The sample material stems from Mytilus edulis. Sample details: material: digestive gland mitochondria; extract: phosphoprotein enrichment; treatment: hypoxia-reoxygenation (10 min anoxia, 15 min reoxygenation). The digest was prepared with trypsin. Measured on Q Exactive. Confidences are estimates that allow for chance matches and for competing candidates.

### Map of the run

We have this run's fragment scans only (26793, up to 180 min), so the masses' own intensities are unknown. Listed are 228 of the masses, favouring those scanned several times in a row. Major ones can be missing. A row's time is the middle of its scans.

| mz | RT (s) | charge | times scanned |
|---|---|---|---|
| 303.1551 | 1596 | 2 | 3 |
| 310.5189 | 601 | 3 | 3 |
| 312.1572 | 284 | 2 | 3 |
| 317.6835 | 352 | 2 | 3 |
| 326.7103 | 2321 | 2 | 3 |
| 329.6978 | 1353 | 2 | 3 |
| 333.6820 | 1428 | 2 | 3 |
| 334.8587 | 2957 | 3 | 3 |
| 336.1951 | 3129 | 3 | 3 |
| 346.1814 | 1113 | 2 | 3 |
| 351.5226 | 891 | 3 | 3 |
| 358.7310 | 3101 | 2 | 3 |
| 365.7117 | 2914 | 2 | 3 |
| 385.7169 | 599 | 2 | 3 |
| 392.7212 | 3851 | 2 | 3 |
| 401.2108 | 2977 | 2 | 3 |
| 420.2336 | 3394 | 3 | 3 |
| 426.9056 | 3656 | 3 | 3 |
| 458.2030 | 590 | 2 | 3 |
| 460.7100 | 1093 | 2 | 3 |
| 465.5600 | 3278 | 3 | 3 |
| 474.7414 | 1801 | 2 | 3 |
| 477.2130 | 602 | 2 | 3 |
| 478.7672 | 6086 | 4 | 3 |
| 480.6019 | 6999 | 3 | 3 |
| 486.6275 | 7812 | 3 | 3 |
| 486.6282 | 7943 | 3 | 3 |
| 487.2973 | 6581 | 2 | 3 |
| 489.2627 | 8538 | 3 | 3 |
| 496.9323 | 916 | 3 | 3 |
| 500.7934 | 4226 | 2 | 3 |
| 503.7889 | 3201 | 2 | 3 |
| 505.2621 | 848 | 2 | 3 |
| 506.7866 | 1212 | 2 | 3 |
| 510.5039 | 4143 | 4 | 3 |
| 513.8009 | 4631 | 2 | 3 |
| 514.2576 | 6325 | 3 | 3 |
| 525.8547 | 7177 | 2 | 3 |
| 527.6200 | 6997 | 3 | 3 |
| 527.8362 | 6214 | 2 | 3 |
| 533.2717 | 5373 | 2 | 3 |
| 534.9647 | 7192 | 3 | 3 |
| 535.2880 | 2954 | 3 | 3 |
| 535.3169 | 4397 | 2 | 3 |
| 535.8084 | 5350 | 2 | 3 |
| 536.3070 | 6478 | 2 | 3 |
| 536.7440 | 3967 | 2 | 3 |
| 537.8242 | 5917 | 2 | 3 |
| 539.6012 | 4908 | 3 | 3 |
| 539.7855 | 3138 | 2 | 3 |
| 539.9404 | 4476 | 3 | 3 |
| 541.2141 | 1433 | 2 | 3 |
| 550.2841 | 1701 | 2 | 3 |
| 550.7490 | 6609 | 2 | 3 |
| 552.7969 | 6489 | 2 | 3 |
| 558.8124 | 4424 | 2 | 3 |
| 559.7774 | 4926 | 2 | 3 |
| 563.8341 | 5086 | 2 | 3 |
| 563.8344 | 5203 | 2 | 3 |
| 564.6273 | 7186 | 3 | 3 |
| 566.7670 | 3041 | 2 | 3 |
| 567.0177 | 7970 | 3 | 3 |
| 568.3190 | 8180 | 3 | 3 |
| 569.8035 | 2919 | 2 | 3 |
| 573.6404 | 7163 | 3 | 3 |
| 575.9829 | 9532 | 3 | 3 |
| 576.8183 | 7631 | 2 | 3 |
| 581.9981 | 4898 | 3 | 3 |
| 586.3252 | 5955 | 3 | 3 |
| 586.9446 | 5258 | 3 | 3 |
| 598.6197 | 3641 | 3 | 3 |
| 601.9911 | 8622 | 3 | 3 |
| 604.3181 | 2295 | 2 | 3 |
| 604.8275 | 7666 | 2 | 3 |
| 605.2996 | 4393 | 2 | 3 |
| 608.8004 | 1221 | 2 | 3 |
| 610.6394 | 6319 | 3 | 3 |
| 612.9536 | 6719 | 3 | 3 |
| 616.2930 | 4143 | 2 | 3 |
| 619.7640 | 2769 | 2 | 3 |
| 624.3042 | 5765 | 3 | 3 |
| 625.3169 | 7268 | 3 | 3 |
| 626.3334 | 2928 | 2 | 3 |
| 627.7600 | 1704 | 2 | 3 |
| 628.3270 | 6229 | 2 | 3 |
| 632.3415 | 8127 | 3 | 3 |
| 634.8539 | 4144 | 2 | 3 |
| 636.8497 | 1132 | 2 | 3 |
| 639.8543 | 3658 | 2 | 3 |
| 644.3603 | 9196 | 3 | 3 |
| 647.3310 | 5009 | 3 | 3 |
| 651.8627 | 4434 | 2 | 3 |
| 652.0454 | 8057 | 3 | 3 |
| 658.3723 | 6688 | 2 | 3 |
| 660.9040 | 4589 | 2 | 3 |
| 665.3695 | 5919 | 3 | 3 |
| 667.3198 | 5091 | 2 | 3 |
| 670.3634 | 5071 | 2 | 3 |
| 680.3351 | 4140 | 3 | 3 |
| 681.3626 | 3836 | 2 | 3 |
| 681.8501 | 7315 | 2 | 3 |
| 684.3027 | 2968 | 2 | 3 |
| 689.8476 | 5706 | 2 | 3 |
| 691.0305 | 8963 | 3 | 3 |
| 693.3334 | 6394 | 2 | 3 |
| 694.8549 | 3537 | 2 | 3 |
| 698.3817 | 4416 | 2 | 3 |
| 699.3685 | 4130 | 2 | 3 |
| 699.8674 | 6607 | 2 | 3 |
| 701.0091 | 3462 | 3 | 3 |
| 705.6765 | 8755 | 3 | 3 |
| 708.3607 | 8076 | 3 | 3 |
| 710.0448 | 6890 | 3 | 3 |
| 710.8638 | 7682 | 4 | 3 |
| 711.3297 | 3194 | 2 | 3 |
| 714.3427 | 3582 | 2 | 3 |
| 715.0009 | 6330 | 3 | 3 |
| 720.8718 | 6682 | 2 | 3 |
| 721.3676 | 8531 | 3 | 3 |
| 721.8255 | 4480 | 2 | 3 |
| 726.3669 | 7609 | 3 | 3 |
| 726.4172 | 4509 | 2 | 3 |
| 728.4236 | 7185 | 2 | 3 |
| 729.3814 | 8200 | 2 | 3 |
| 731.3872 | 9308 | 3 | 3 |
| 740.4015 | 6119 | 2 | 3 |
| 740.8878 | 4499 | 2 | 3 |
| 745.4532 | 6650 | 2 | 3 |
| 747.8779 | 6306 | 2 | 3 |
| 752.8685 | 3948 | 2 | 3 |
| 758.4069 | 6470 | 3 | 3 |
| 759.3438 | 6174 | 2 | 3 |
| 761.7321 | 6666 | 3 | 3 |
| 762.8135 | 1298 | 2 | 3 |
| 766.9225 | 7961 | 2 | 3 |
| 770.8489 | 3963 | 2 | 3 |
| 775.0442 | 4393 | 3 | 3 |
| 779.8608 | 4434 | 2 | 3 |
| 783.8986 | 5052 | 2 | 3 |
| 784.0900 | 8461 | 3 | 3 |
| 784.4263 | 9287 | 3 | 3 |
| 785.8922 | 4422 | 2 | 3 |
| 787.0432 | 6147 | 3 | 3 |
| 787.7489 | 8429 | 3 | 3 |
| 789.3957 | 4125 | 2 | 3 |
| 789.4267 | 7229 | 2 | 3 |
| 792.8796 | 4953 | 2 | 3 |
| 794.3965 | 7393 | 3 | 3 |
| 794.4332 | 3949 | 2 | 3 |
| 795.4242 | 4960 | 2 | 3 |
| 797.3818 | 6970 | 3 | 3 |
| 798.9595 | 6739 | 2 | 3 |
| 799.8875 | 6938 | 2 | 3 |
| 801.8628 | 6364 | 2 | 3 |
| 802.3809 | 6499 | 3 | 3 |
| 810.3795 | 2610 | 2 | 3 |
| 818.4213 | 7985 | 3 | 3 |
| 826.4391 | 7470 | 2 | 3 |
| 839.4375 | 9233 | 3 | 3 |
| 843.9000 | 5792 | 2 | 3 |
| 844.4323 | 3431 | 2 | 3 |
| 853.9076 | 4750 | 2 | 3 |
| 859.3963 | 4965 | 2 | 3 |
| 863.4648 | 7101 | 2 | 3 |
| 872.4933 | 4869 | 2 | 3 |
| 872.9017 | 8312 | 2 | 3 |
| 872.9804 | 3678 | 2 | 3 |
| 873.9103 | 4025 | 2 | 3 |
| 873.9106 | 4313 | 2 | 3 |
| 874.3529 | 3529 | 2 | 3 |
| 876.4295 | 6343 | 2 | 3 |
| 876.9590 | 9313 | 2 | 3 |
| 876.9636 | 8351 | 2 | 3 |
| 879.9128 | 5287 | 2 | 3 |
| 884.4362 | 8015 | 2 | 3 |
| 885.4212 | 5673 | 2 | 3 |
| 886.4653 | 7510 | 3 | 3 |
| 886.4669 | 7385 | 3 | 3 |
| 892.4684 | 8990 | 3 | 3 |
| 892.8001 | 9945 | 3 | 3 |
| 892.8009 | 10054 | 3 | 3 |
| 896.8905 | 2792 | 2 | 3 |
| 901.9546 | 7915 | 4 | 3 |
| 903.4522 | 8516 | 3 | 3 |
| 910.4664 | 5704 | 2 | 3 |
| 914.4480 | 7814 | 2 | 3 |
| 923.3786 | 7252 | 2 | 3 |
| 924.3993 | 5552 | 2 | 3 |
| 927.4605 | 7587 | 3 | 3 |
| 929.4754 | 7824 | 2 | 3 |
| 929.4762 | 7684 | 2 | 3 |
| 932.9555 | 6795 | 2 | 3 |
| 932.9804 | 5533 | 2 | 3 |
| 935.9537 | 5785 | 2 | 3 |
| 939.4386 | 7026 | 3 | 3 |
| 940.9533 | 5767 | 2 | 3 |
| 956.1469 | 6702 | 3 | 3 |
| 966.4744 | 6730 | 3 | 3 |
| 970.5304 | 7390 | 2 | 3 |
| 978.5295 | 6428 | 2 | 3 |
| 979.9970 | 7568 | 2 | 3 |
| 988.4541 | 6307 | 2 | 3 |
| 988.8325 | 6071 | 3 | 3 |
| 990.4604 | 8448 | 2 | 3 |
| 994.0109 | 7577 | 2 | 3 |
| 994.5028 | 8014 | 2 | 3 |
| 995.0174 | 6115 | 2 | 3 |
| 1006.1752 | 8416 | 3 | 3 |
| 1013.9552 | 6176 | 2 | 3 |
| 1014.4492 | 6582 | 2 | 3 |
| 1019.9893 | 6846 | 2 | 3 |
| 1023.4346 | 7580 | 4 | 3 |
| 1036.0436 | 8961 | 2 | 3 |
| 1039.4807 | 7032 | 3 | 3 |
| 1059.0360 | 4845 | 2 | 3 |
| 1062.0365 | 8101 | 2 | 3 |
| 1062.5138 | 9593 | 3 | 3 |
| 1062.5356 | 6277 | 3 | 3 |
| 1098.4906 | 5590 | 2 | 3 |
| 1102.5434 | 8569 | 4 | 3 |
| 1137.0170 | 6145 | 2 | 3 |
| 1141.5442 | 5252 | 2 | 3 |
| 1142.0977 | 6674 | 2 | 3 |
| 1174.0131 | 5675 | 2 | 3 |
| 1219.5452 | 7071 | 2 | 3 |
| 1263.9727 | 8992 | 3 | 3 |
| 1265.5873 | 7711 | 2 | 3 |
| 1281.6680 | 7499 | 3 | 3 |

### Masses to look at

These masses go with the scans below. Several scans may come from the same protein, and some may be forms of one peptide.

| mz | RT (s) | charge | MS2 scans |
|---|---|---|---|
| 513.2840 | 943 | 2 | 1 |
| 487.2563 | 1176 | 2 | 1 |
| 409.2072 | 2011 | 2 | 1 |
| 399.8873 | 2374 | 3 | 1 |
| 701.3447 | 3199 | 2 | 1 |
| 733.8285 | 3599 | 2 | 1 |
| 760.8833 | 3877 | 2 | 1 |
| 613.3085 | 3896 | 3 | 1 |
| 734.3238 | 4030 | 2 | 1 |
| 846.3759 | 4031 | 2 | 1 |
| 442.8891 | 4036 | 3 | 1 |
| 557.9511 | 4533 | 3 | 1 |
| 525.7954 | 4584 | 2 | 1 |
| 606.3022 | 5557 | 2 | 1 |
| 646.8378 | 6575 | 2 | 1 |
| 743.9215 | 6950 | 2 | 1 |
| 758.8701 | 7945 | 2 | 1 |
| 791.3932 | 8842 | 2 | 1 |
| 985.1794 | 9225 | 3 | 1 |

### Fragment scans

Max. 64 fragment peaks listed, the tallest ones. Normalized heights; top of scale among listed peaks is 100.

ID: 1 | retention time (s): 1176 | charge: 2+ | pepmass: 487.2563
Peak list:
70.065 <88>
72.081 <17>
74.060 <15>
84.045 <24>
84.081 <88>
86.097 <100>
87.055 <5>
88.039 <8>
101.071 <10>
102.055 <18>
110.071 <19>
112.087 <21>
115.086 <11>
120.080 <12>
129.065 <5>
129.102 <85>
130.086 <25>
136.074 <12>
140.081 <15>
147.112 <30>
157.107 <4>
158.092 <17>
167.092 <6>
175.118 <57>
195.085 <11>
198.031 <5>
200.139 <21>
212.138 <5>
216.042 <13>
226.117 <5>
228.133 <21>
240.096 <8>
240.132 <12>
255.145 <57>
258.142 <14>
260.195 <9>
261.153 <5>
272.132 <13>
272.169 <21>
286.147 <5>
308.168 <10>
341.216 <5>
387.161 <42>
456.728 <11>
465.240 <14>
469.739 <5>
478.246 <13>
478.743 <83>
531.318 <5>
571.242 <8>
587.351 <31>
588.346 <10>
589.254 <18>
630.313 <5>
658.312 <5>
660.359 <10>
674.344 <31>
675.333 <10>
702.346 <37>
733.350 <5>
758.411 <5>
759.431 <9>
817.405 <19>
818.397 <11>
Peptide call: RDDTTLPR (very high)
Source protein: LRPPRC (MEDL_48051, A0A8S3TNW7)
Fragment assignments: 86.097 (imm L/I) | 70.065 (imm P) | 478.743 (p-NH3^2) | 175.118 (y1) | 255.145 (y2-NH3) | 387.161 (b3) | 702.346 (b6) | 587.351 (y5) | 674.344 (a6) | 112.087 (imm R-NH3) | 272.169 (y2) | 817.405 (y7) | 589.254 (b5) | 158.092 (y1-NH3) | 74.060 (imm T) | 478.246 (p-H2O^2) | 272.132 (b2) | 571.242 (b5-H2O) | 88.039 (imm D) | 157.107 (y1-H2O)

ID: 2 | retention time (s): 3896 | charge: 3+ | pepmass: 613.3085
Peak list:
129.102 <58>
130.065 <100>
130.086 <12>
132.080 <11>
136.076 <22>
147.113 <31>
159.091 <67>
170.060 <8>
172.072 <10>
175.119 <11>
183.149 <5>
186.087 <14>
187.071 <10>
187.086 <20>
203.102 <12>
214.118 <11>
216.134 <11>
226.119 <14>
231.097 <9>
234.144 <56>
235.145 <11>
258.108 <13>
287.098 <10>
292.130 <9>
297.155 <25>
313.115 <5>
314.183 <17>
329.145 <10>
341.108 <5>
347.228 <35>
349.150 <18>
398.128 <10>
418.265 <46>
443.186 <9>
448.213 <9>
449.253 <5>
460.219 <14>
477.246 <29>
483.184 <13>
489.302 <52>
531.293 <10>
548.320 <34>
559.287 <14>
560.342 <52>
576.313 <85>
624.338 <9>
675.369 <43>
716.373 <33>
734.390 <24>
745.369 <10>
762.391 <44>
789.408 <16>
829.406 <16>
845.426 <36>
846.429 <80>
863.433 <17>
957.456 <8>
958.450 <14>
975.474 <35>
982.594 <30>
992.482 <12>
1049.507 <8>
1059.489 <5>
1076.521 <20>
Peptide call: KGQYVWTEGNDAAALSK (very high)
Source protein: E4.2.1.2A (MEDL_34923, A0A8S3SXM3)
Fragment assignments: 576.313 (b5) | 846.429 (y9) | 159.091 (imm W) | 129.102 (y1-H2O) | 234.144 (y2) | 560.342 (y6) | 489.302 (y5) | 418.265 (y4) | 762.391 (b6) | 675.369 (y7) | 845.426 (b7-H2O) | 975.474 (y10) | 347.228 (y3) | 548.320 (a5) | 147.113 (y1) | 477.246 (b4) | 297.155 (b3-NH3) | 136.076 (imm Y) | 1076.521 (y11) | 349.150 (int. GQY) | 314.183 (b3) | 863.433 (b7) | 789.408 (y8) | 829.406 (y9-NH3) | 559.287 (b5-NH3) | 460.219 (b4-NH3) | 958.450 (y10-NH3) | 186.087 (int. GQ) | 258.108 (int. DAA) | 130.086 (y1-NH3) | 203.102 (int. TE-CO) | 992.482 (b8) | 214.118 (int. AAA) | 216.134 (y2-H2O) | 235.145 (y2 iso1) | 329.145 (int. DAAA) | 287.098 (int. GND) | 172.072 (int. GN) | 187.071 (int. EG) | 745.369 (b6-NH3) | 231.097 (int. TE) | 292.130 (int. QY) | 957.456 (y10-H2O) | 1049.507 (b9) | 1059.489 (y11-NH3) | 449.253 (a4)

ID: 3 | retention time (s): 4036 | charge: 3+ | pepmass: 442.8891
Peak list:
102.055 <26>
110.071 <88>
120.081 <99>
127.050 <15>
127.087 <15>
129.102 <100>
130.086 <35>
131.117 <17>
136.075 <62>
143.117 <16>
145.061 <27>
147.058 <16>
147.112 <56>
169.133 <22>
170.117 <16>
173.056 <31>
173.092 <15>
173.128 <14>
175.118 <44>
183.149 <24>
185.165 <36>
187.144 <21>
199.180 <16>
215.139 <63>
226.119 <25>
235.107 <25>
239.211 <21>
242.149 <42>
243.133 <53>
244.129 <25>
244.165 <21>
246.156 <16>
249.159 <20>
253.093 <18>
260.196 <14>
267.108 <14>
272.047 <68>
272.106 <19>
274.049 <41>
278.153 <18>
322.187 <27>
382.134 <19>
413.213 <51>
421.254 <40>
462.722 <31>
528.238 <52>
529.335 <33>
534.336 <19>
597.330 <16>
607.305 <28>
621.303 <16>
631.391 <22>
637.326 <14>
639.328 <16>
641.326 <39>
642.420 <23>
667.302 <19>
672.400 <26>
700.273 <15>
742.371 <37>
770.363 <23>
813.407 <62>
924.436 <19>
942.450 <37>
Peptide call: DGVIEATIDHEK (very high)
Source protein: PSMD3 (MEDL_17402, A0A8S3R5F4)
Fragment assignments: 129.102 (y1-H2O) | 110.071 (imm H) | 813.407 (y7) | 147.112 (y1) | 528.238 (y4) | 413.213 (y3) | 641.326 (y5) | 742.371 (y6) | 942.450 (y8) | 130.086 (y1-NH3) | 173.056 (b2) | 462.722 (y8-H2O^2) | 145.061 (a2) | 102.055 (imm E) | 244.129 (a3) | 924.436 (y8-H2O) | 382.134 (int. DHE)

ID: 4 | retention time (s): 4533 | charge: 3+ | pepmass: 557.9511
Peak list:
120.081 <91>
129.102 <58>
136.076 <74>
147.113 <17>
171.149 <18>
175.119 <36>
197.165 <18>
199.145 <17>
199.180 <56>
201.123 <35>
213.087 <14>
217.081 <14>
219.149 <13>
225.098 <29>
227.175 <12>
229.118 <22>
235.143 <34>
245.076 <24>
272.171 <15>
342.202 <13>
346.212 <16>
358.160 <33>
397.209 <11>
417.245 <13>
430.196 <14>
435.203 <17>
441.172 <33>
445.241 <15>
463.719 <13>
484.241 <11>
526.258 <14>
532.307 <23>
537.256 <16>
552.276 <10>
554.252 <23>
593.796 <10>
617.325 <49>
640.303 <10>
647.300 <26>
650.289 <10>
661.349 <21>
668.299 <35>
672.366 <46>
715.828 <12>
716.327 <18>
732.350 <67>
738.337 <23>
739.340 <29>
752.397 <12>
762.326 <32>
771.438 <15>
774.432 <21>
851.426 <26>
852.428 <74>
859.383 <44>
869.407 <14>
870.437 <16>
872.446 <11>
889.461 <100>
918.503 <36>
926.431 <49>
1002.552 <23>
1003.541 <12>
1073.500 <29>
Peptide call: KIDELFGHN[+0.9840]AELER (very high)
Source protein: Small ribosomal subunit protein uS15m (MEDL_26192, A0A8S3S193)
Fragment assignments: 120.081 (imm F) | 732.350 (y6) | 926.431 (y8) | 617.325 (y5) | 175.119 (y1) | 358.160 (int. IDE) | 1073.500 (y9) | 716.327 (y12^2 iso1) | 435.203 (y7^2) | 537.256 (y9^2) | 869.407 (y7) | 463.719 (y8^2) | 417.245 (y3) | 715.828 (y12^2) | 593.796 (y10^2) | 552.276 (p-NH3^3)

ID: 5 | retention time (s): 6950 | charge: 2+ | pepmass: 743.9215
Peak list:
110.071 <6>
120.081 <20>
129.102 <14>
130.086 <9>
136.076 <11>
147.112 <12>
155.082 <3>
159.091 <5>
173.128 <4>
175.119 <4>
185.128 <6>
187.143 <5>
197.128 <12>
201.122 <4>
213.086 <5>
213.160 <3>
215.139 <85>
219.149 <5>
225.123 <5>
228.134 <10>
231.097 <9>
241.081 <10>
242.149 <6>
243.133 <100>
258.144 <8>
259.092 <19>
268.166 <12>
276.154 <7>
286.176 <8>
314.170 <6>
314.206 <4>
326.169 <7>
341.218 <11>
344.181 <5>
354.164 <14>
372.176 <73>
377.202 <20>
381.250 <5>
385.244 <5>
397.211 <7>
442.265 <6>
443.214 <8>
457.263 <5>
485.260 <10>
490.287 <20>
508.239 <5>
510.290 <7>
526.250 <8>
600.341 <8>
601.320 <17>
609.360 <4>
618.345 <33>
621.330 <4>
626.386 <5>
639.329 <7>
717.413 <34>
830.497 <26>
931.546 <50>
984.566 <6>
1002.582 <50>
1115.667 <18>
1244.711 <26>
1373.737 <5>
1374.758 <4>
Peptide call: IEELATLVQLTEK (very high)
Source protein: LRPPRC (MEDL_48051, A0A8S3TNW7)
Fragment assignments: 243.133 (b2) | 215.139 (a2) | 372.176 (b3) | 931.546 (y8) | 1002.582 (y9) | 717.413 (y6) | 618.345 (y5) | 1244.711 (y11) | 830.497 (y7) | 490.287 (y4) | 377.202 (y3) | 259.092 (int. EE) | 1115.667 (y10) | 601.320 (y5-NH3) | 354.164 (b3-H2O) | 129.102 (y1-H2O) | 268.166 (int. LAT-H2O) | 147.112 (y1) | 341.218 (int. LVQ) | 241.081 (int. EE-H2O) | 228.134 (int. VQ) | 485.260 (b4) | 130.086 (y1-NH3) | 231.097 (int. TE) | 258.144 (y2-H2O) | 286.176 (int. LAT) | 443.214 (int. EELA) | 639.329 (b6-H2O) | 276.154 (y2) | 442.265 (int. TLVQ) | 242.149 (int. QL) | 984.566 (y9-H2O) | 185.128 (int. LA) | 314.170 (int. ELA) | 457.263 (a4) | 344.181 (a3) | 225.123 (b2-H2O) | 385.244 (int. ATLV) | 213.086 (int. TE-H2O) | 314.206 (int. TLV) | 213.160 (int. LV)

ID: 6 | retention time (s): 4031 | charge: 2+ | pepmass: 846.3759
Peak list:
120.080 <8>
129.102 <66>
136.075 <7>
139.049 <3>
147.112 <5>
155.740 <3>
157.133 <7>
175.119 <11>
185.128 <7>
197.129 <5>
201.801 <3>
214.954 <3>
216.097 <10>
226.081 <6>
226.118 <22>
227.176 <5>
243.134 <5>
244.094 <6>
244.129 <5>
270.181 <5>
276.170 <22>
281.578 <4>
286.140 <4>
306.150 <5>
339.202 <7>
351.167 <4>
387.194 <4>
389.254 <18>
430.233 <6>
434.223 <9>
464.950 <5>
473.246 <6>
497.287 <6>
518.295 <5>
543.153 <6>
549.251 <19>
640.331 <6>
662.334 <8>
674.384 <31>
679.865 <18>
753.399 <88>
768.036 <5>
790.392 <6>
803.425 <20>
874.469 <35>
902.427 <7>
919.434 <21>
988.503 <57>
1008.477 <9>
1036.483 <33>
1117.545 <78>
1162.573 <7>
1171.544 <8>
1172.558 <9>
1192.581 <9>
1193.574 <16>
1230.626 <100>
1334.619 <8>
Peptide call: NENGDEIEQLDSAEK via the M+1 peak (high); NEN[+0.9840]GDEIEQLDSAEK (very low)
A deamidated peptide is hard to tell from a heavier isotope of the unmodified one.
Source protein: Profilin (MEDL_34394, A0A8S3SJR8)
Fragment assignments (top candidate): 129.102 (y1-H2O) | 919.434 (y8) | 549.251 (y5) | 216.097 (a2) | 434.223 (y4) | 662.334 (y6) | 244.094 (b2) | 226.081 (b2-H2O) | 790.392 (y7) | 147.112 (y1)

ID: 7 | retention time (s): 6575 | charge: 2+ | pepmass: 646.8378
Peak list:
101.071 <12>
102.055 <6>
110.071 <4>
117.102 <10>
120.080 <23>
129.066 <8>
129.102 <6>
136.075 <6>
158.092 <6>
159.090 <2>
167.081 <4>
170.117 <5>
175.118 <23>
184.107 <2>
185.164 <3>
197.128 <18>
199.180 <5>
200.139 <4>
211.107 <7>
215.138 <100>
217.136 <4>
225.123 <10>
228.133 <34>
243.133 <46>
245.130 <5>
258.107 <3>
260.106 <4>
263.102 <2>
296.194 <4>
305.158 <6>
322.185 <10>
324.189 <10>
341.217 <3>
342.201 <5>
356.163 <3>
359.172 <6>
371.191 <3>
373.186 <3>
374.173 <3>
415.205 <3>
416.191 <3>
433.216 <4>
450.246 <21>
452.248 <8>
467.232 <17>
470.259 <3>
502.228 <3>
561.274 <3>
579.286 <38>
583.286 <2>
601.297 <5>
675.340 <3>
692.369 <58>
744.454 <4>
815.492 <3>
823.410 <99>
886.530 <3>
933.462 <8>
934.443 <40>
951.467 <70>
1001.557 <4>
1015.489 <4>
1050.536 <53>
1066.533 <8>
Peptide call: EIVQMIEQFR (very high)
Source protein: LRPPRC (MEDL_48051, A0A8S3TNW7)
Fragment assignments: 215.138 (a2) | 823.410 (y6) | 951.467 (y7) | 692.369 (y5) | 1050.536 (y8) | 243.133 (b2) | 934.443 (y7-NH3) | 579.286 (y4) | 228.133 (int. VQ) | 120.080 (imm F) | 175.118 (y1) | 450.246 (y3) | 467.232 (y7-H2O^2) | 101.071 (imm Q) | 322.185 (y2) | 324.189 (b3-H2O) | 225.123 (b2-H2O) | 933.462 (y7-H2O) | 452.248 (b4-H2O) | 102.055 (a1) | 158.092 (y1-NH3) | 305.158 (y2-NH3) | 359.172 (int. VQM) | 245.130 (int. MI) | 601.297 (b5) | 342.201 (b3) | 217.136 (int. MI-CO) | 260.106 (int. QM) | 200.139 (int. VQ-CO) | 433.216 (y3-NH3) | 374.173 (int. MIE) | 561.274 (y4-H2O) | 373.186 (int. QMI) | 502.228 (int. QMIE) | 675.340 (y5-NH3) | 341.217 (int. IVQ) | 470.259 (b4) | 371.191 (int. IEQ) | 258.107 (int. EQ) | 356.163 (int. MIE-H2O) | 583.286 (b5-H2O)

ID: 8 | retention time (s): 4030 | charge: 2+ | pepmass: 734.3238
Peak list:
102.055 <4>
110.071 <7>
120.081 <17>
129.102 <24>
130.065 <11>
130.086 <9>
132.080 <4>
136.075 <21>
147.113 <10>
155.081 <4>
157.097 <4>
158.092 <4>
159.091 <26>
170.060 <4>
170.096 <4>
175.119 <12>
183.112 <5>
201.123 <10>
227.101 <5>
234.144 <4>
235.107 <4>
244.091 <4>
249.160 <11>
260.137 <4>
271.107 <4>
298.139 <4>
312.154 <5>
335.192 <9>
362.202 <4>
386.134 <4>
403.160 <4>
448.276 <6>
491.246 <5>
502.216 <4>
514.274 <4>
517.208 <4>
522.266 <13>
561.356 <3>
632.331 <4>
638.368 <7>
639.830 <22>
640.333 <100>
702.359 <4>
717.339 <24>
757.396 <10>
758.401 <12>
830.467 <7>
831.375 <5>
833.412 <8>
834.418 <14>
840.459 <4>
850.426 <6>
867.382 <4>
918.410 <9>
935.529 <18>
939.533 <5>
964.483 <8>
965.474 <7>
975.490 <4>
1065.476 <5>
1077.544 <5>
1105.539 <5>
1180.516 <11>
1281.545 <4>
Peptide call: WTN[+0.9840]FSNPEESQK (very high)
Source protein: LRPPRC (MEDL_48051, A0A8S3TNW7)
Fragment assignments: 159.091 (imm W) | 717.339 (y6) | 129.102 (y1-H2O) | 120.081 (imm F) | 1180.516 (y10) | 147.113 (y1) | 130.086 (y1-NH3) | 918.410 (y8) | 831.375 (y7) | 491.246 (y4) | 1065.476 (y9) | 260.137 (a2) | 102.055 (imm E) | 362.202 (y3) | 1281.545 (y11) | 386.134 (b3-NH3) | 403.160 (b3)

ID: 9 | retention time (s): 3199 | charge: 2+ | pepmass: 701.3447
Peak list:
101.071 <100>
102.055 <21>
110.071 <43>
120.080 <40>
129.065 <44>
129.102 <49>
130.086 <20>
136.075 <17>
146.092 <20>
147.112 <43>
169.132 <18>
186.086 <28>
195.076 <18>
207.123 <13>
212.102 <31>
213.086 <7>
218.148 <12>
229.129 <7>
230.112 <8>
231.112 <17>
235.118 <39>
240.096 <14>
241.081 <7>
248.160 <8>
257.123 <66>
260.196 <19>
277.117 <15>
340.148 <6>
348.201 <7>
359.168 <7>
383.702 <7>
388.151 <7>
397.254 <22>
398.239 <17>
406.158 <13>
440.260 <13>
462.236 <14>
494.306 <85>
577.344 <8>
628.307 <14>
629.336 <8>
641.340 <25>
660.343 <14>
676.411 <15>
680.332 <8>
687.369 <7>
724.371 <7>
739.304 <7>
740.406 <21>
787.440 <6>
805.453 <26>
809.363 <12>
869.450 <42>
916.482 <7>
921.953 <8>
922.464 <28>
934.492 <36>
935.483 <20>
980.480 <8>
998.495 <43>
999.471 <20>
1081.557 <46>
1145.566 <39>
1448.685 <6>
Peptide call: AGQFEEVM[+15.9949]PHIK (very high)
Source protein: LRPPRC (MEDL_48051, A0A8S3TNW7)
Fragment assignments: 101.071 (a2) | 494.306 (y4) | 257.123 (b3) | 129.102 (y1-H2O) | 1081.557 (y9-CH4SO) | 129.065 (b2) | 998.495 (y8) | 147.112 (y1) | 110.071 (imm H) | 869.450 (y7) | 120.080 (imm F) | 235.118 (int. PH) | 1145.566 (y9) | 934.492 (y8-CH4SO) | 186.086 (int. GQ) | 805.453 (y7-CH4SO) | 641.340 (y5) | 397.254 (y3) | 740.406 (y6) | 102.055 (imm E) | 130.086 (y1-NH3) | 260.196 (y2) | 676.411 (y6-CH4SO) | 277.117 (int. FE) | 628.307 (y10-H2O^2) | 240.096 (b3-NH3) | 406.158 (int. FEE) | 207.123 (int. PH-CO) | 577.344 (y5-CH4SO) | 980.480 (y8-H2O) | 388.151 (int. FEE-H2O) | 348.201 (int. PHI) | 229.129 (a3)

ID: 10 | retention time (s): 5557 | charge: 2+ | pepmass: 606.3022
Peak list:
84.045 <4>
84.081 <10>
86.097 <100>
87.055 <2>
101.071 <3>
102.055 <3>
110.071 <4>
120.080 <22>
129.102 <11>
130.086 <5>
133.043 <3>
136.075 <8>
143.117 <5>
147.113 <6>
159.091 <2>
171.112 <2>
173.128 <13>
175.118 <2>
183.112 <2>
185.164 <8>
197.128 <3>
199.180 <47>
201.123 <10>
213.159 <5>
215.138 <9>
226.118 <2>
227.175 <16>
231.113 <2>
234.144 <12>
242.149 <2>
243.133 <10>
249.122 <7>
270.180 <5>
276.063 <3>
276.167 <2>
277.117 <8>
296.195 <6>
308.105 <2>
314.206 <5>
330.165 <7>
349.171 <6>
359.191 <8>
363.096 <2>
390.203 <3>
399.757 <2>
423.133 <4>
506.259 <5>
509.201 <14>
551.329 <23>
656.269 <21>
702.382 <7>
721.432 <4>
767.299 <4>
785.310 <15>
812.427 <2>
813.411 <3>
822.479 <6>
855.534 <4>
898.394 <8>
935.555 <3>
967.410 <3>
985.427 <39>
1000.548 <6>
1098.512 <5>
Peptide call: LLSLEFC[+57.0215]DSK (very high)
Source protein: Small ribosomal subunit protein uS15m (MEDL_26192, A0A8S3S193)
Fragment assignments: 86.097 (imm L/I) | 199.180 (a2) | 985.427 (y8) | 120.080 (imm F) | 656.269 (y5) | 227.175 (b2) | 785.310 (y6) | 509.201 (y4) | 173.128 (int. LS-CO) | 234.144 (y2) | 129.102 (y1-H2O) | 201.123 (int. LS) | 243.133 (int. LE) | 84.081 (imm K-NH3) | 215.138 (int. LE-CO) | 277.117 (int. EF) | 898.394 (y7) | 249.122 (int. EF-CO) | 330.165 (int. SLE) | 147.113 (y1) | 349.171 (y3) | 296.195 (b3-H2O) | 1098.512 (y9) | 130.086 (y1-NH3) | 314.206 (b3) | 767.299 (y6-H2O) | 84.045 (imm E-H2O) | 423.133 (int. FC[+57.0215]D) | 133.043 (imm C(cam)) | 276.063 (int. C[+57.0215]D) | 102.055 (imm E) | 967.410 (y8-H2O) | 390.203 (int. LEF) | 183.112 (int. LS-H2O) | 363.096 (int. C[+57.0215]DS) | 308.105 (int. FC[+57.0215])

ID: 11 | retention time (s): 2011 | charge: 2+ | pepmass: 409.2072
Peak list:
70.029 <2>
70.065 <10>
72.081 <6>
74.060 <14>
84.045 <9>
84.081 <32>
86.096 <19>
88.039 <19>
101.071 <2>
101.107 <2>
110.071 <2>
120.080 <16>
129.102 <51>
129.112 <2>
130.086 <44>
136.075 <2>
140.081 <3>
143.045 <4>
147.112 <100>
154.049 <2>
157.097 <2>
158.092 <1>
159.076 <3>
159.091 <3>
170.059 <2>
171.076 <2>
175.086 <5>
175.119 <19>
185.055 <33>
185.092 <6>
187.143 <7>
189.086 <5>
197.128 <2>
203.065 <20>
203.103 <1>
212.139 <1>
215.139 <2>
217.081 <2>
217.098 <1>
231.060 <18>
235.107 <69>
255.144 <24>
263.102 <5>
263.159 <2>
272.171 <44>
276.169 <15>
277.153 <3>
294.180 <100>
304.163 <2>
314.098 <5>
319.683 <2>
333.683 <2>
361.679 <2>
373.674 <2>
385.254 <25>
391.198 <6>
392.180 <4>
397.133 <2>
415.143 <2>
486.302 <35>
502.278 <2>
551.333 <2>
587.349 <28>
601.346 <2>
Against scan 1, the neutral mass is about 156.10 Da lighter. The peaks in common include that scan's y1, y2 and y5. Shifted by that mass: scan 1's b3 to 231.060 (b2 here).
Peptide call: DDTTLPR (very high)
Source protein: LRPPRC (MEDL_48051, A0A8S3TNW7)
Fragment assignments: 294.180 (y5^2) | 272.171 (y2) | 486.302 (y4) | 587.349 (y5) | 385.254 (y3) | 255.144 (y2-NH3) | 203.065 (a2) | 86.096 (imm L/I) | 175.119 (y1) | 88.039 (a1) | 231.060 (b2) | 74.060 (imm T) | 70.065 (imm P) | 187.143 (int. TL-CO) | 185.092 (int. TT-H2O) | 189.086 (int. DT-CO) | 314.098 (b3-H2O) | 217.081 (int. DT) | 415.143 (b4-H2O) | 129.112 (imm R) | 215.139 (int. TL) | 197.128 (int. TL-H2O) | 158.092 (y1-NH3) | 203.103 (int. TT)

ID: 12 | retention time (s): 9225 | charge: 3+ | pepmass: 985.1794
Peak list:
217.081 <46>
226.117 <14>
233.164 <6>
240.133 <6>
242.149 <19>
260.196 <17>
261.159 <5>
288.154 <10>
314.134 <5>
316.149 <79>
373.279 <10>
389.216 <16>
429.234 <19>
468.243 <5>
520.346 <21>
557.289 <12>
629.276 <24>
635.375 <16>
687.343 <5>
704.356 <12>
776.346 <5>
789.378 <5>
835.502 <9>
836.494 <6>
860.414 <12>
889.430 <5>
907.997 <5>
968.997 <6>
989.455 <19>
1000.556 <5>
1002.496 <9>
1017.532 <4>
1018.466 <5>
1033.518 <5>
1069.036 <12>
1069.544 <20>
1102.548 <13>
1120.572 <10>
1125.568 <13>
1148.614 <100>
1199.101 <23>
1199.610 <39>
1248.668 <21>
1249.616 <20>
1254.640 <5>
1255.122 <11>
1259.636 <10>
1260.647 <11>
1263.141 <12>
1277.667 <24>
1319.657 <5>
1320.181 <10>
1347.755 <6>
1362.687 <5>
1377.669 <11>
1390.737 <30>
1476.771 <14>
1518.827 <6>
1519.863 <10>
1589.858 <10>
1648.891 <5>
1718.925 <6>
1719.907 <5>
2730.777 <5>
Peptide call: TDVLQFLAESMAEKLEPSESIDFLLK (very high)
Source protein: LRPPRC (MEDL_48051, A0A8S3TNW7)
Fragment assignments: 1148.614 (y10) | 316.149 (b3) | 217.081 (b2) | 1199.610 (y21^2 iso1) | 1390.737 (y12) | 629.276 (int. PSESID) | 1277.667 (y11) | 1199.101 (y21^2) | 520.346 (y4) | 1069.544 (y19^2 iso1) | 242.149 (int. LQ) | 429.234 (b4) | 260.196 (y2) | 635.375 (y5) | 389.216 (int. LQF) | 1125.568 (y20^2) | 557.289 (b5) | 1263.141 (y22^2) | 704.356 (b6) | 1069.036 (y19^2) | 1260.647 (y11-NH3) | 288.154 (a3) | 373.279 (y3) | 1259.636 (y11-H2O) | 835.502 (y7) | 233.164 (int. FL-CO) | 968.997 (y17^2) | 1518.827 (y13) | 1718.925 (y15) | 261.159 (int. FL) | 1254.640 (y22-NH3^2) | 687.343 (b6-NH3) | 1033.518 (y18^2) | 314.134 (int. EPS) | 1017.532 (b9)

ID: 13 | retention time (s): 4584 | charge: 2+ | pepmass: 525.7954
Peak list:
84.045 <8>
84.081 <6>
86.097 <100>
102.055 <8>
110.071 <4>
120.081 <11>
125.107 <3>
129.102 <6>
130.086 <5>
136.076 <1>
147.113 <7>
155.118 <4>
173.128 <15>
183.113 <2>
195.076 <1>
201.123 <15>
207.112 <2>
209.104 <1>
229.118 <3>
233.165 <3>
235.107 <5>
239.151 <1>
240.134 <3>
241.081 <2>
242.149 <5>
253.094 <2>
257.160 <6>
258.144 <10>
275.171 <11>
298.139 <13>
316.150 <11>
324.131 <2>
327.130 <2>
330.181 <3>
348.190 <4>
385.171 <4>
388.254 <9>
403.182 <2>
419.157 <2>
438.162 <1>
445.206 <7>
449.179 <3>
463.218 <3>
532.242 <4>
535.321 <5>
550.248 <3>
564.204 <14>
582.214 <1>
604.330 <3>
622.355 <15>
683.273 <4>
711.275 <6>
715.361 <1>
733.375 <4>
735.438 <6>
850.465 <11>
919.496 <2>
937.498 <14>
Peptide call: LSDISFIQK (very high)
Source protein: LRPPRC (MEDL_48051, A0A8S3TNW7)
Fragment assignments: 86.097 (imm L/I) | 173.128 (a2) | 622.355 (y5) | 201.123 (b2) | 937.498 (y8) | 298.139 (b3-H2O) | 316.150 (b3) | 120.081 (imm F) | 275.171 (y2) | 850.465 (y7) | 258.144 (y2-NH3) | 388.254 (y3) | 84.045 (imm Q-NH3) | 147.113 (y1) | 735.438 (y6) | 257.160 (y2-H2O) | 84.081 (imm K-NH3) | 129.102 (y1-H2O) | 235.107 (int. SF) | 130.086 (y1-NH3) | 535.321 (y4) | 242.149 (int. IQ) | 348.190 (int. ISF) | 463.218 (int. DISF) | 330.181 (int. ISF-H2O) | 229.118 (int. DI) | 403.182 (int. SDIS) | 207.112 (int. SF-CO) | 183.113 (b2-H2O)

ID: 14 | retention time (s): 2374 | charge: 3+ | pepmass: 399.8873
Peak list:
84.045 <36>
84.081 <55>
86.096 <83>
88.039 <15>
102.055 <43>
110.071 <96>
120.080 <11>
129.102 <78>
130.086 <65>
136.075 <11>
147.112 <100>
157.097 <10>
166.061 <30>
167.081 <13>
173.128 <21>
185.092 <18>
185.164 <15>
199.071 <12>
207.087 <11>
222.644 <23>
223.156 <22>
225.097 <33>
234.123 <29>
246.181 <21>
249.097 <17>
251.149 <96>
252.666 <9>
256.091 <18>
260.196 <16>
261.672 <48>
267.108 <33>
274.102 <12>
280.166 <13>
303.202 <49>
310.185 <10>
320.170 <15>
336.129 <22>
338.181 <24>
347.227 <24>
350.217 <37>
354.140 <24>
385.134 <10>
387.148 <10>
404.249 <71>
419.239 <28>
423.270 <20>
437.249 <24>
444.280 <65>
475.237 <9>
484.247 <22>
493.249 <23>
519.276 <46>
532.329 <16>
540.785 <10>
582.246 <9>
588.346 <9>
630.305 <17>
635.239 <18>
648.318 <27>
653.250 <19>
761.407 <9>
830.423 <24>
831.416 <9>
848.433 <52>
Peptide call: VLHSIEDTGVK (very high)
Source protein: LRPPRC (MEDL_48051, A0A8S3TNW7)
Fragment assignments: 147.112 (y1) | 110.071 (imm H) | 251.149 (int. LH) | 86.096 (imm L/I) | 129.102 (y1-H2O) | 404.249 (y4) | 130.086 (y1-NH3) | 84.081 (imm K-NH3) | 848.433 (y8) | 303.202 (y3) | 519.276 (y5) | 102.055 (imm E) | 350.217 (b3) | 84.045 (imm E-H2O) | 225.097 (int. HS) | 419.239 (b4-H2O) | 648.318 (y6) | 437.249 (b4) | 830.423 (y8-H2O) | 338.181 (int. LHS) | 493.249 (y9^2) | 484.247 (y9-H2O^2) | 223.156 (int. LH-CO) | 246.181 (y2) | 256.091 (int. DTG-H2O) | 630.305 (y6-H2O) | 320.170 (int. LHS-H2O) | 88.039 (imm D) | 185.164 (a2) | 274.102 (int. DTG) | 207.087 (int. HS-H2O) | 540.785 (y10-H2O^2) | 157.097 (int. GV) | 761.407 (y7)

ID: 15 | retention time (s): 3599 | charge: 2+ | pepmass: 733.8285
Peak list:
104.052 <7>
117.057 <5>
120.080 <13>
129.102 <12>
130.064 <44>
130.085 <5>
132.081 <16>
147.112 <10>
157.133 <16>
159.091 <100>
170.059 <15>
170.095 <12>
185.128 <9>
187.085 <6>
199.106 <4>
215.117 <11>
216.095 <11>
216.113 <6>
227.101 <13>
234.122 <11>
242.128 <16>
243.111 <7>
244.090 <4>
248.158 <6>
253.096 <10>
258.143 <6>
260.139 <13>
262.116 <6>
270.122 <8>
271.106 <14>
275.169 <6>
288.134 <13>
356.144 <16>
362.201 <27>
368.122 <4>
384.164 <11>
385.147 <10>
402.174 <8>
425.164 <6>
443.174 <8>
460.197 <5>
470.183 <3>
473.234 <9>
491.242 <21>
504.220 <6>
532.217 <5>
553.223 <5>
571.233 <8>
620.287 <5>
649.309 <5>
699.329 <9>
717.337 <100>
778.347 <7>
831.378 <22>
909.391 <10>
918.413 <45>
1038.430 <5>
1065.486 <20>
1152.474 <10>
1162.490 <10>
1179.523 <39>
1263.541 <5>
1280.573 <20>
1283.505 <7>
Against scan 8, this peptide measures about 0.99 Da lighter. Recurring here: scan 8's y1, y3, y4, y6, y7, y8 and y9. Moved by the same mass: scan 8's b3 to 402.174, y10 to 1179.523, y11 to 1280.573.
Peptide call: WTNFSNPEESQK (very high)
Source protein: LRPPRC (MEDL_48051, A0A8S3TNW7)
Fragment assignments: 159.091 (imm W) | 717.337 (y6) | 918.413 (y8) | 1179.523 (y10) | 362.201 (y3) | 831.378 (y7) | 491.242 (y4) | 1065.486 (y9) | 1280.573 (y11) | 356.144 (int. PEE) | 120.080 (imm F) | 288.134 (b2) | 260.139 (a2) | 227.101 (int. PE) | 129.102 (y1-H2O) | 234.122 (int. NF-CO) | 384.164 (b3-H2O) | 216.095 (int. TN) | 385.147 (b3-NH3) | 1162.490 (y10-NH3) | 147.112 (y1) | 473.234 (y4-H2O) | 699.329 (y6-H2O) | 402.174 (b3) | 443.174 (int. PEES) | 571.233 (int. PEESQ) | 270.122 (b2-H2O) | 262.116 (int. NF) | 258.143 (y2-NH3) | 275.169 (y2) | 620.287 (y5) | 1263.541 (y11-NH3) | 532.217 (b4-NH3) | 130.085 (y1-NH3) | 199.106 (int. PE-CO) | 470.183 (int. NPEE)
Probable second peptide in the scan: AIMNEMENTADTK (2+, m/z 734.32): 185.128 (b2) | 248.158 (y2) | 649.309 (y6) | 909.391 (y8) | 1038.430 (y9) | 1152.474 (y10)

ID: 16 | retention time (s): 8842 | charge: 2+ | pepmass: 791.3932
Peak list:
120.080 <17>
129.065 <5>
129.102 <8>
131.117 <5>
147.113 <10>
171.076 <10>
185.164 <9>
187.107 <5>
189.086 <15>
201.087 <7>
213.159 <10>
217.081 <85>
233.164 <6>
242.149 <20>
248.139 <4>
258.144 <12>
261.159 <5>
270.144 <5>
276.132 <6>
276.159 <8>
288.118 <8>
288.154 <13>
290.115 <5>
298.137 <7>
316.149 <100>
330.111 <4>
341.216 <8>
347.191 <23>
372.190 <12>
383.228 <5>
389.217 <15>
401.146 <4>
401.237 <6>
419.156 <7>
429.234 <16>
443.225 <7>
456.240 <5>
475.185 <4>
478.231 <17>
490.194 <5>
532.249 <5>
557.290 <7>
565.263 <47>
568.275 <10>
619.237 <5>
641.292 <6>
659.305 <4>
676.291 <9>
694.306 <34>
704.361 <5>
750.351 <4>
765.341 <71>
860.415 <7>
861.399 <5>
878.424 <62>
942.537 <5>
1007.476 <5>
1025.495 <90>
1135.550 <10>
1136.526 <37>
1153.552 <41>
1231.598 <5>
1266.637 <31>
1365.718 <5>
Compared with scan 12, this peptide measures about 1371.74 Da lighter. Recurring here: that scan's b2, b3, b4, b5 and b6.
Peptide call: TDVLQFLAESMAEK (very high)
Source protein: LRPPRC (MEDL_48051, A0A8S3TNW7)
Fragment assignments: 316.149 (b3) | 1025.495 (y9) | 217.081 (b2) | 765.341 (y7) | 878.424 (y8) | 565.263 (y5) | 1153.552 (y10) | 1136.526 (y10-NH3) | 694.306 (y6) | 1266.637 (y11) | 347.191 (y3) | 242.149 (int. LQ) | 478.231 (y4) | 120.080 (imm F) | 429.234 (b4) | 389.217 (int. LQF) | 189.086 (a2) | 288.154 (a3) | 258.144 (y2-H2O) | 568.275 (y10-H2O^2) | 1135.550 (y10-H2O) | 147.113 (y1) | 213.159 (int. VL) | 185.164 (int. VL-CO) | 676.291 (y6-H2O) | 341.216 (int. VLQ) | 288.118 (int. AES) | 129.102 (y1-H2O) | 298.137 (b3-H2O) | 557.290 (b5) | 419.156 (int. AESM) | 201.087 (int. AE) | 860.415 (y8-H2O) | 401.237 (a4) | 276.132 (int. QF) | 233.164 (int. FL-CO) | 261.159 (int. FL) | 290.115 (int. SMA) | 704.361 (b6) | 1007.476 (y9-H2O) | 861.399 (y8-NH3) | 248.139 (int. QF-CO)

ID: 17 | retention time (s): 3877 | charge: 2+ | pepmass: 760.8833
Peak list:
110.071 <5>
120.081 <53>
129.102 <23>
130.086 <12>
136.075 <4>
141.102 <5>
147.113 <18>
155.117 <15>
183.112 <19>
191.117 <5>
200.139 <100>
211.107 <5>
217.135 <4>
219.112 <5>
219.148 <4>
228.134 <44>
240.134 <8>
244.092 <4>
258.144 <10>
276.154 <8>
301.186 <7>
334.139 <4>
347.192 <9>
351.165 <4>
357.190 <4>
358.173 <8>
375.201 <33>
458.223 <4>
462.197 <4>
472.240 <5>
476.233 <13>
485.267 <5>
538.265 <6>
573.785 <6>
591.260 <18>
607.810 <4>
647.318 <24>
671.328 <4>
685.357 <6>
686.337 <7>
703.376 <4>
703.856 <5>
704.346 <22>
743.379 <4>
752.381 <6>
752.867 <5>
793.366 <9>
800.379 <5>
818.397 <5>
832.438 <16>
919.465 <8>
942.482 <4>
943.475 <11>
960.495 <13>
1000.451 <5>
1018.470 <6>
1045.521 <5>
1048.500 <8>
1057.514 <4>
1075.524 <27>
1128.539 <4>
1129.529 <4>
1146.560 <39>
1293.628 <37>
Peptide call: NLFADQKIDEAEK (very high)
Source protein: LRPPRC (MEDL_48051, A0A8S3TNW7)
Fragment assignments: 200.139 (a2) | 120.081 (imm F) | 228.134 (b2) | 1146.560 (y10) | 1293.628 (y11) | 375.201 (b3) | 1075.524 (y9) | 647.318 (y11^2) | 129.102 (y1-H2O) | 704.346 (y6) | 147.113 (y1) | 591.260 (y5) | 832.438 (y7) | 960.495 (y8) | 476.233 (y4) | 130.086 (y1-NH3) | 943.475 (y8-NH3) | 258.144 (y2-H2O) | 347.192 (y3) | 358.173 (b3-NH3) | 276.154 (y2) | 686.337 (y6-H2O) | 573.785 (y10^2) | 538.265 (y9^2) | 485.267 (int. DQKI) | 703.856 (y12^2) | 472.240 (y8-NH3^2) | 1045.521 (b9) | 219.112 (int. FA) | 191.117 (int. FA-CO) | 211.107 (b2-NH3) | 462.197 (int. FADQ) | 357.190 (b3-H2O) | 942.482 (y8-H2O) | 244.092 (int. DQ) | 334.139 (int. FAD) | 1057.514 (y9-H2O) | 458.223 (y4-H2O) | 1129.529 (y10-NH3)

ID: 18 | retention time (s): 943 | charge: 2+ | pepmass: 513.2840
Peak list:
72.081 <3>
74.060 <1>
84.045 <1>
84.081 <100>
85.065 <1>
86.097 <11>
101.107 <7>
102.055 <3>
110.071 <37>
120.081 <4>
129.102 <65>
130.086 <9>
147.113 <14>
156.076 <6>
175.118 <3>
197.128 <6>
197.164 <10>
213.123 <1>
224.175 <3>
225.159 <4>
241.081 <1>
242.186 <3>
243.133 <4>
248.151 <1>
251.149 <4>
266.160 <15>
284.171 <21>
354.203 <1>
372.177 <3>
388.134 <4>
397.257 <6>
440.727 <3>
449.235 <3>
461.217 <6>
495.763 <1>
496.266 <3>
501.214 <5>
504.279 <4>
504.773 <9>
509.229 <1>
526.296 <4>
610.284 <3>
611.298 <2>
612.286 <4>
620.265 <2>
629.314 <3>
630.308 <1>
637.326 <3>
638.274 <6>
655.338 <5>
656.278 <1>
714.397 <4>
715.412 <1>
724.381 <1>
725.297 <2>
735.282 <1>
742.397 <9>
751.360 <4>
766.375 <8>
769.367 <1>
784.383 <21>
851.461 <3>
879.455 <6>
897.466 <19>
Peptide call: KLEEEIHK (very high)
Source protein: E4.2.1.2A (MEDL_34923, A0A8S3SXM3)
Fragment assignments: 84.081 (imm K-NH3) | 129.102 (y1-H2O) | 110.071 (imm H) | 284.171 (y2) | 784.383 (y6) | 897.466 (y7) | 266.160 (y2-H2O) | 147.113 (y1) | 86.097 (imm L/I) | 130.086 (y1-NH3) | 742.397 (b6) | 504.773 (p-NH3^2) | 766.375 (y6-H2O) | 101.107 (a1) | 397.257 (y3) | 879.455 (b7) | 655.338 (y5) | 501.214 (int. LEEE) | 243.133 (int. LE) | 714.397 (a6) | 504.279 (p-H2O^2) | 388.134 (int. EEE) | 225.159 (b2-NH3) | 251.149 (int. IH) | 526.296 (y4) | 612.286 (b5-NH3) | 242.186 (b2) | 851.461 (a7) | 224.175 (b2-H2O) | 449.235 (y7^2) | 102.055 (imm E) | 372.177 (int. LEE) | 637.326 (y5-H2O) | 440.727 (y7-NH3^2) | 629.314 (b5) | 611.298 (b5-H2O) | 724.381 (b6-H2O) | 84.045 (imm E-H2O) | 354.203 (b3-NH3)

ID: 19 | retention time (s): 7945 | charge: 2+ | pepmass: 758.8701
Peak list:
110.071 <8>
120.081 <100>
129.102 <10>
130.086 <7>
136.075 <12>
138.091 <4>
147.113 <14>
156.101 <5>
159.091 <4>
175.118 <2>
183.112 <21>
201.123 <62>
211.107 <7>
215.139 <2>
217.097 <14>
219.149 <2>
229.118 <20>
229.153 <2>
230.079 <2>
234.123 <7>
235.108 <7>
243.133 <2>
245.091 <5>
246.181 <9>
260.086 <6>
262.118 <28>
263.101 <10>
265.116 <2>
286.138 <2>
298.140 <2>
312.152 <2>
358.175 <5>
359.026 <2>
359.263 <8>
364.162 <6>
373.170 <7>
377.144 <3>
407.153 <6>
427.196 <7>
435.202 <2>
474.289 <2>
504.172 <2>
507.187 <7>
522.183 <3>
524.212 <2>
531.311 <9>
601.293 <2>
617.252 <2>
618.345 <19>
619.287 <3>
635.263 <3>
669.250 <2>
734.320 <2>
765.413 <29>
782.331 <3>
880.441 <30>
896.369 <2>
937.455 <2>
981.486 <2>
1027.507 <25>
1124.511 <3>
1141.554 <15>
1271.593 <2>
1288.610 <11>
Peptide call: EVFNFDFSGDLVK (very high)
Source protein: Small ribosomal subunit protein uS15m (MEDL_26192, A0A8S3S193)
Fragment assignments: 120.081 (imm F) | 201.123 (a2) | 880.441 (y8) | 765.413 (y7) | 262.118 (int. FN) | 1027.507 (y9) | 229.118 (b2) | 618.345 (y6) | 1141.554 (y10) | 217.097 (int. FS-H2O) | 147.113 (y1) | 1288.610 (y11) | 263.101 (int. FD) | 129.102 (y1-H2O) | 531.311 (y5) | 246.181 (y2) | 359.263 (y3) | 234.123 (int. FN-CO) | 373.170 (int. SGDL) | 130.086 (y1-NH3) | 211.107 (b2-H2O) | 235.108 (int. FS) | 260.086 (int. SGD) | 407.153 (int. DFSG) | 358.175 (b3-H2O) | 619.287 (b5-H2O) | 377.144 (int. NFD) | 1271.593 (y11-NH3) | 734.320 (b6-H2O) | 229.153 (y2-NH3) | 524.212 (int. FNFD) | 474.289 (y4) | 286.138 (int. GDL)

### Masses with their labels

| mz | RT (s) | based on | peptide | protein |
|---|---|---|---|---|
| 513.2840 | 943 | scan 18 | KLEEEIHK | E4.2.1.2A (A0A8S3SXM3) |
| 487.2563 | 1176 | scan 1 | RDDTTLPR | LRPPRC (A0A8S3TNW7) |
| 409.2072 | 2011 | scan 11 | DDTTLPR | LRPPRC (A0A8S3TNW7) |
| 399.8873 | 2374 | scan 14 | VLHSIEDTGVK | LRPPRC (A0A8S3TNW7) |
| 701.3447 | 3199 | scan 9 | AGQFEEVM[+15.9949]PHIK | LRPPRC (A0A8S3TNW7) |
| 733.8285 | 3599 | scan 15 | WTNFSNPEESQK | LRPPRC (A0A8S3TNW7) |
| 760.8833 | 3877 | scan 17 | NLFADQKIDEAEK | LRPPRC (A0A8S3TNW7) |
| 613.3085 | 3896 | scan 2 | KGQYVWTEGNDAAALSK | E4.2.1.2A (A0A8S3SXM3) |
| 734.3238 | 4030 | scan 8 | WTN[+0.9840]FSNPEESQK | LRPPRC (A0A8S3TNW7) |
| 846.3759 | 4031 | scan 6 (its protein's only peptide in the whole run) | NENGDEIEQLDSAEK via the M+1 peak | Profilin (A0A8S3SJR8) (rests on one peptide) |
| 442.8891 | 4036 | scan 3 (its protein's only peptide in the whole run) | DGVIEATIDHEK | PSMD3 (A0A8S3R5F4) (rests on one peptide) |
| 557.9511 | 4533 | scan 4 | KIDELFGHN[+0.9840]AELER | Small ribosomal subunit protein uS15m (A0A8S3S193) |
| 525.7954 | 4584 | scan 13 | LSDISFIQK | LRPPRC (A0A8S3TNW7) |
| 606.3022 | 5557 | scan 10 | LLSLEFC[+57.0215]DSK | Small ribosomal subunit protein uS15m (A0A8S3S193) |
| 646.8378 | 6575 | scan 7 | EIVQMIEQFR | LRPPRC (A0A8S3TNW7) |
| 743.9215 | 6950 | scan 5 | IEELATLVQLTEK | LRPPRC (A0A8S3TNW7) |
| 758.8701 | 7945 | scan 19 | EVFNFDFSGDLVK | Small ribosomal subunit protein uS15m (A0A8S3S193) |
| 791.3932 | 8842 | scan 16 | TDVLQFLAESMAEK | LRPPRC (A0A8S3TNW7) |
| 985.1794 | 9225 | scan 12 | TDVLQFLAESMAEKLEPSESIDFLLK | LRPPRC (A0A8S3TNW7) |

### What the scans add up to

- Scans 1, 5, 7, 8, 9, 11, 12, 13, 14, 15, 16 and 17: 11 peptides of LRPPRC (MEDL_48051, A0A8S3TNW7). These scans cover residues 611-622, 625-658, 712-723, 739-773, 790-797 and 851-863 of its 1488 residues.
- Scans 2 and 18: 2 peptides of E4.2.1.2A (MEDL_34923, A0A8S3SXM3). These scans cover residues 257-273 and 411-418 of its 658 residues.
- Scans 4, 10 and 19: 3 peptides of Small ribosomal subunit protein uS15m (MEDL_26192, A0A8S3S193). These scans cover residues 73-85, 115-124 and 137-150 of its 323 residues.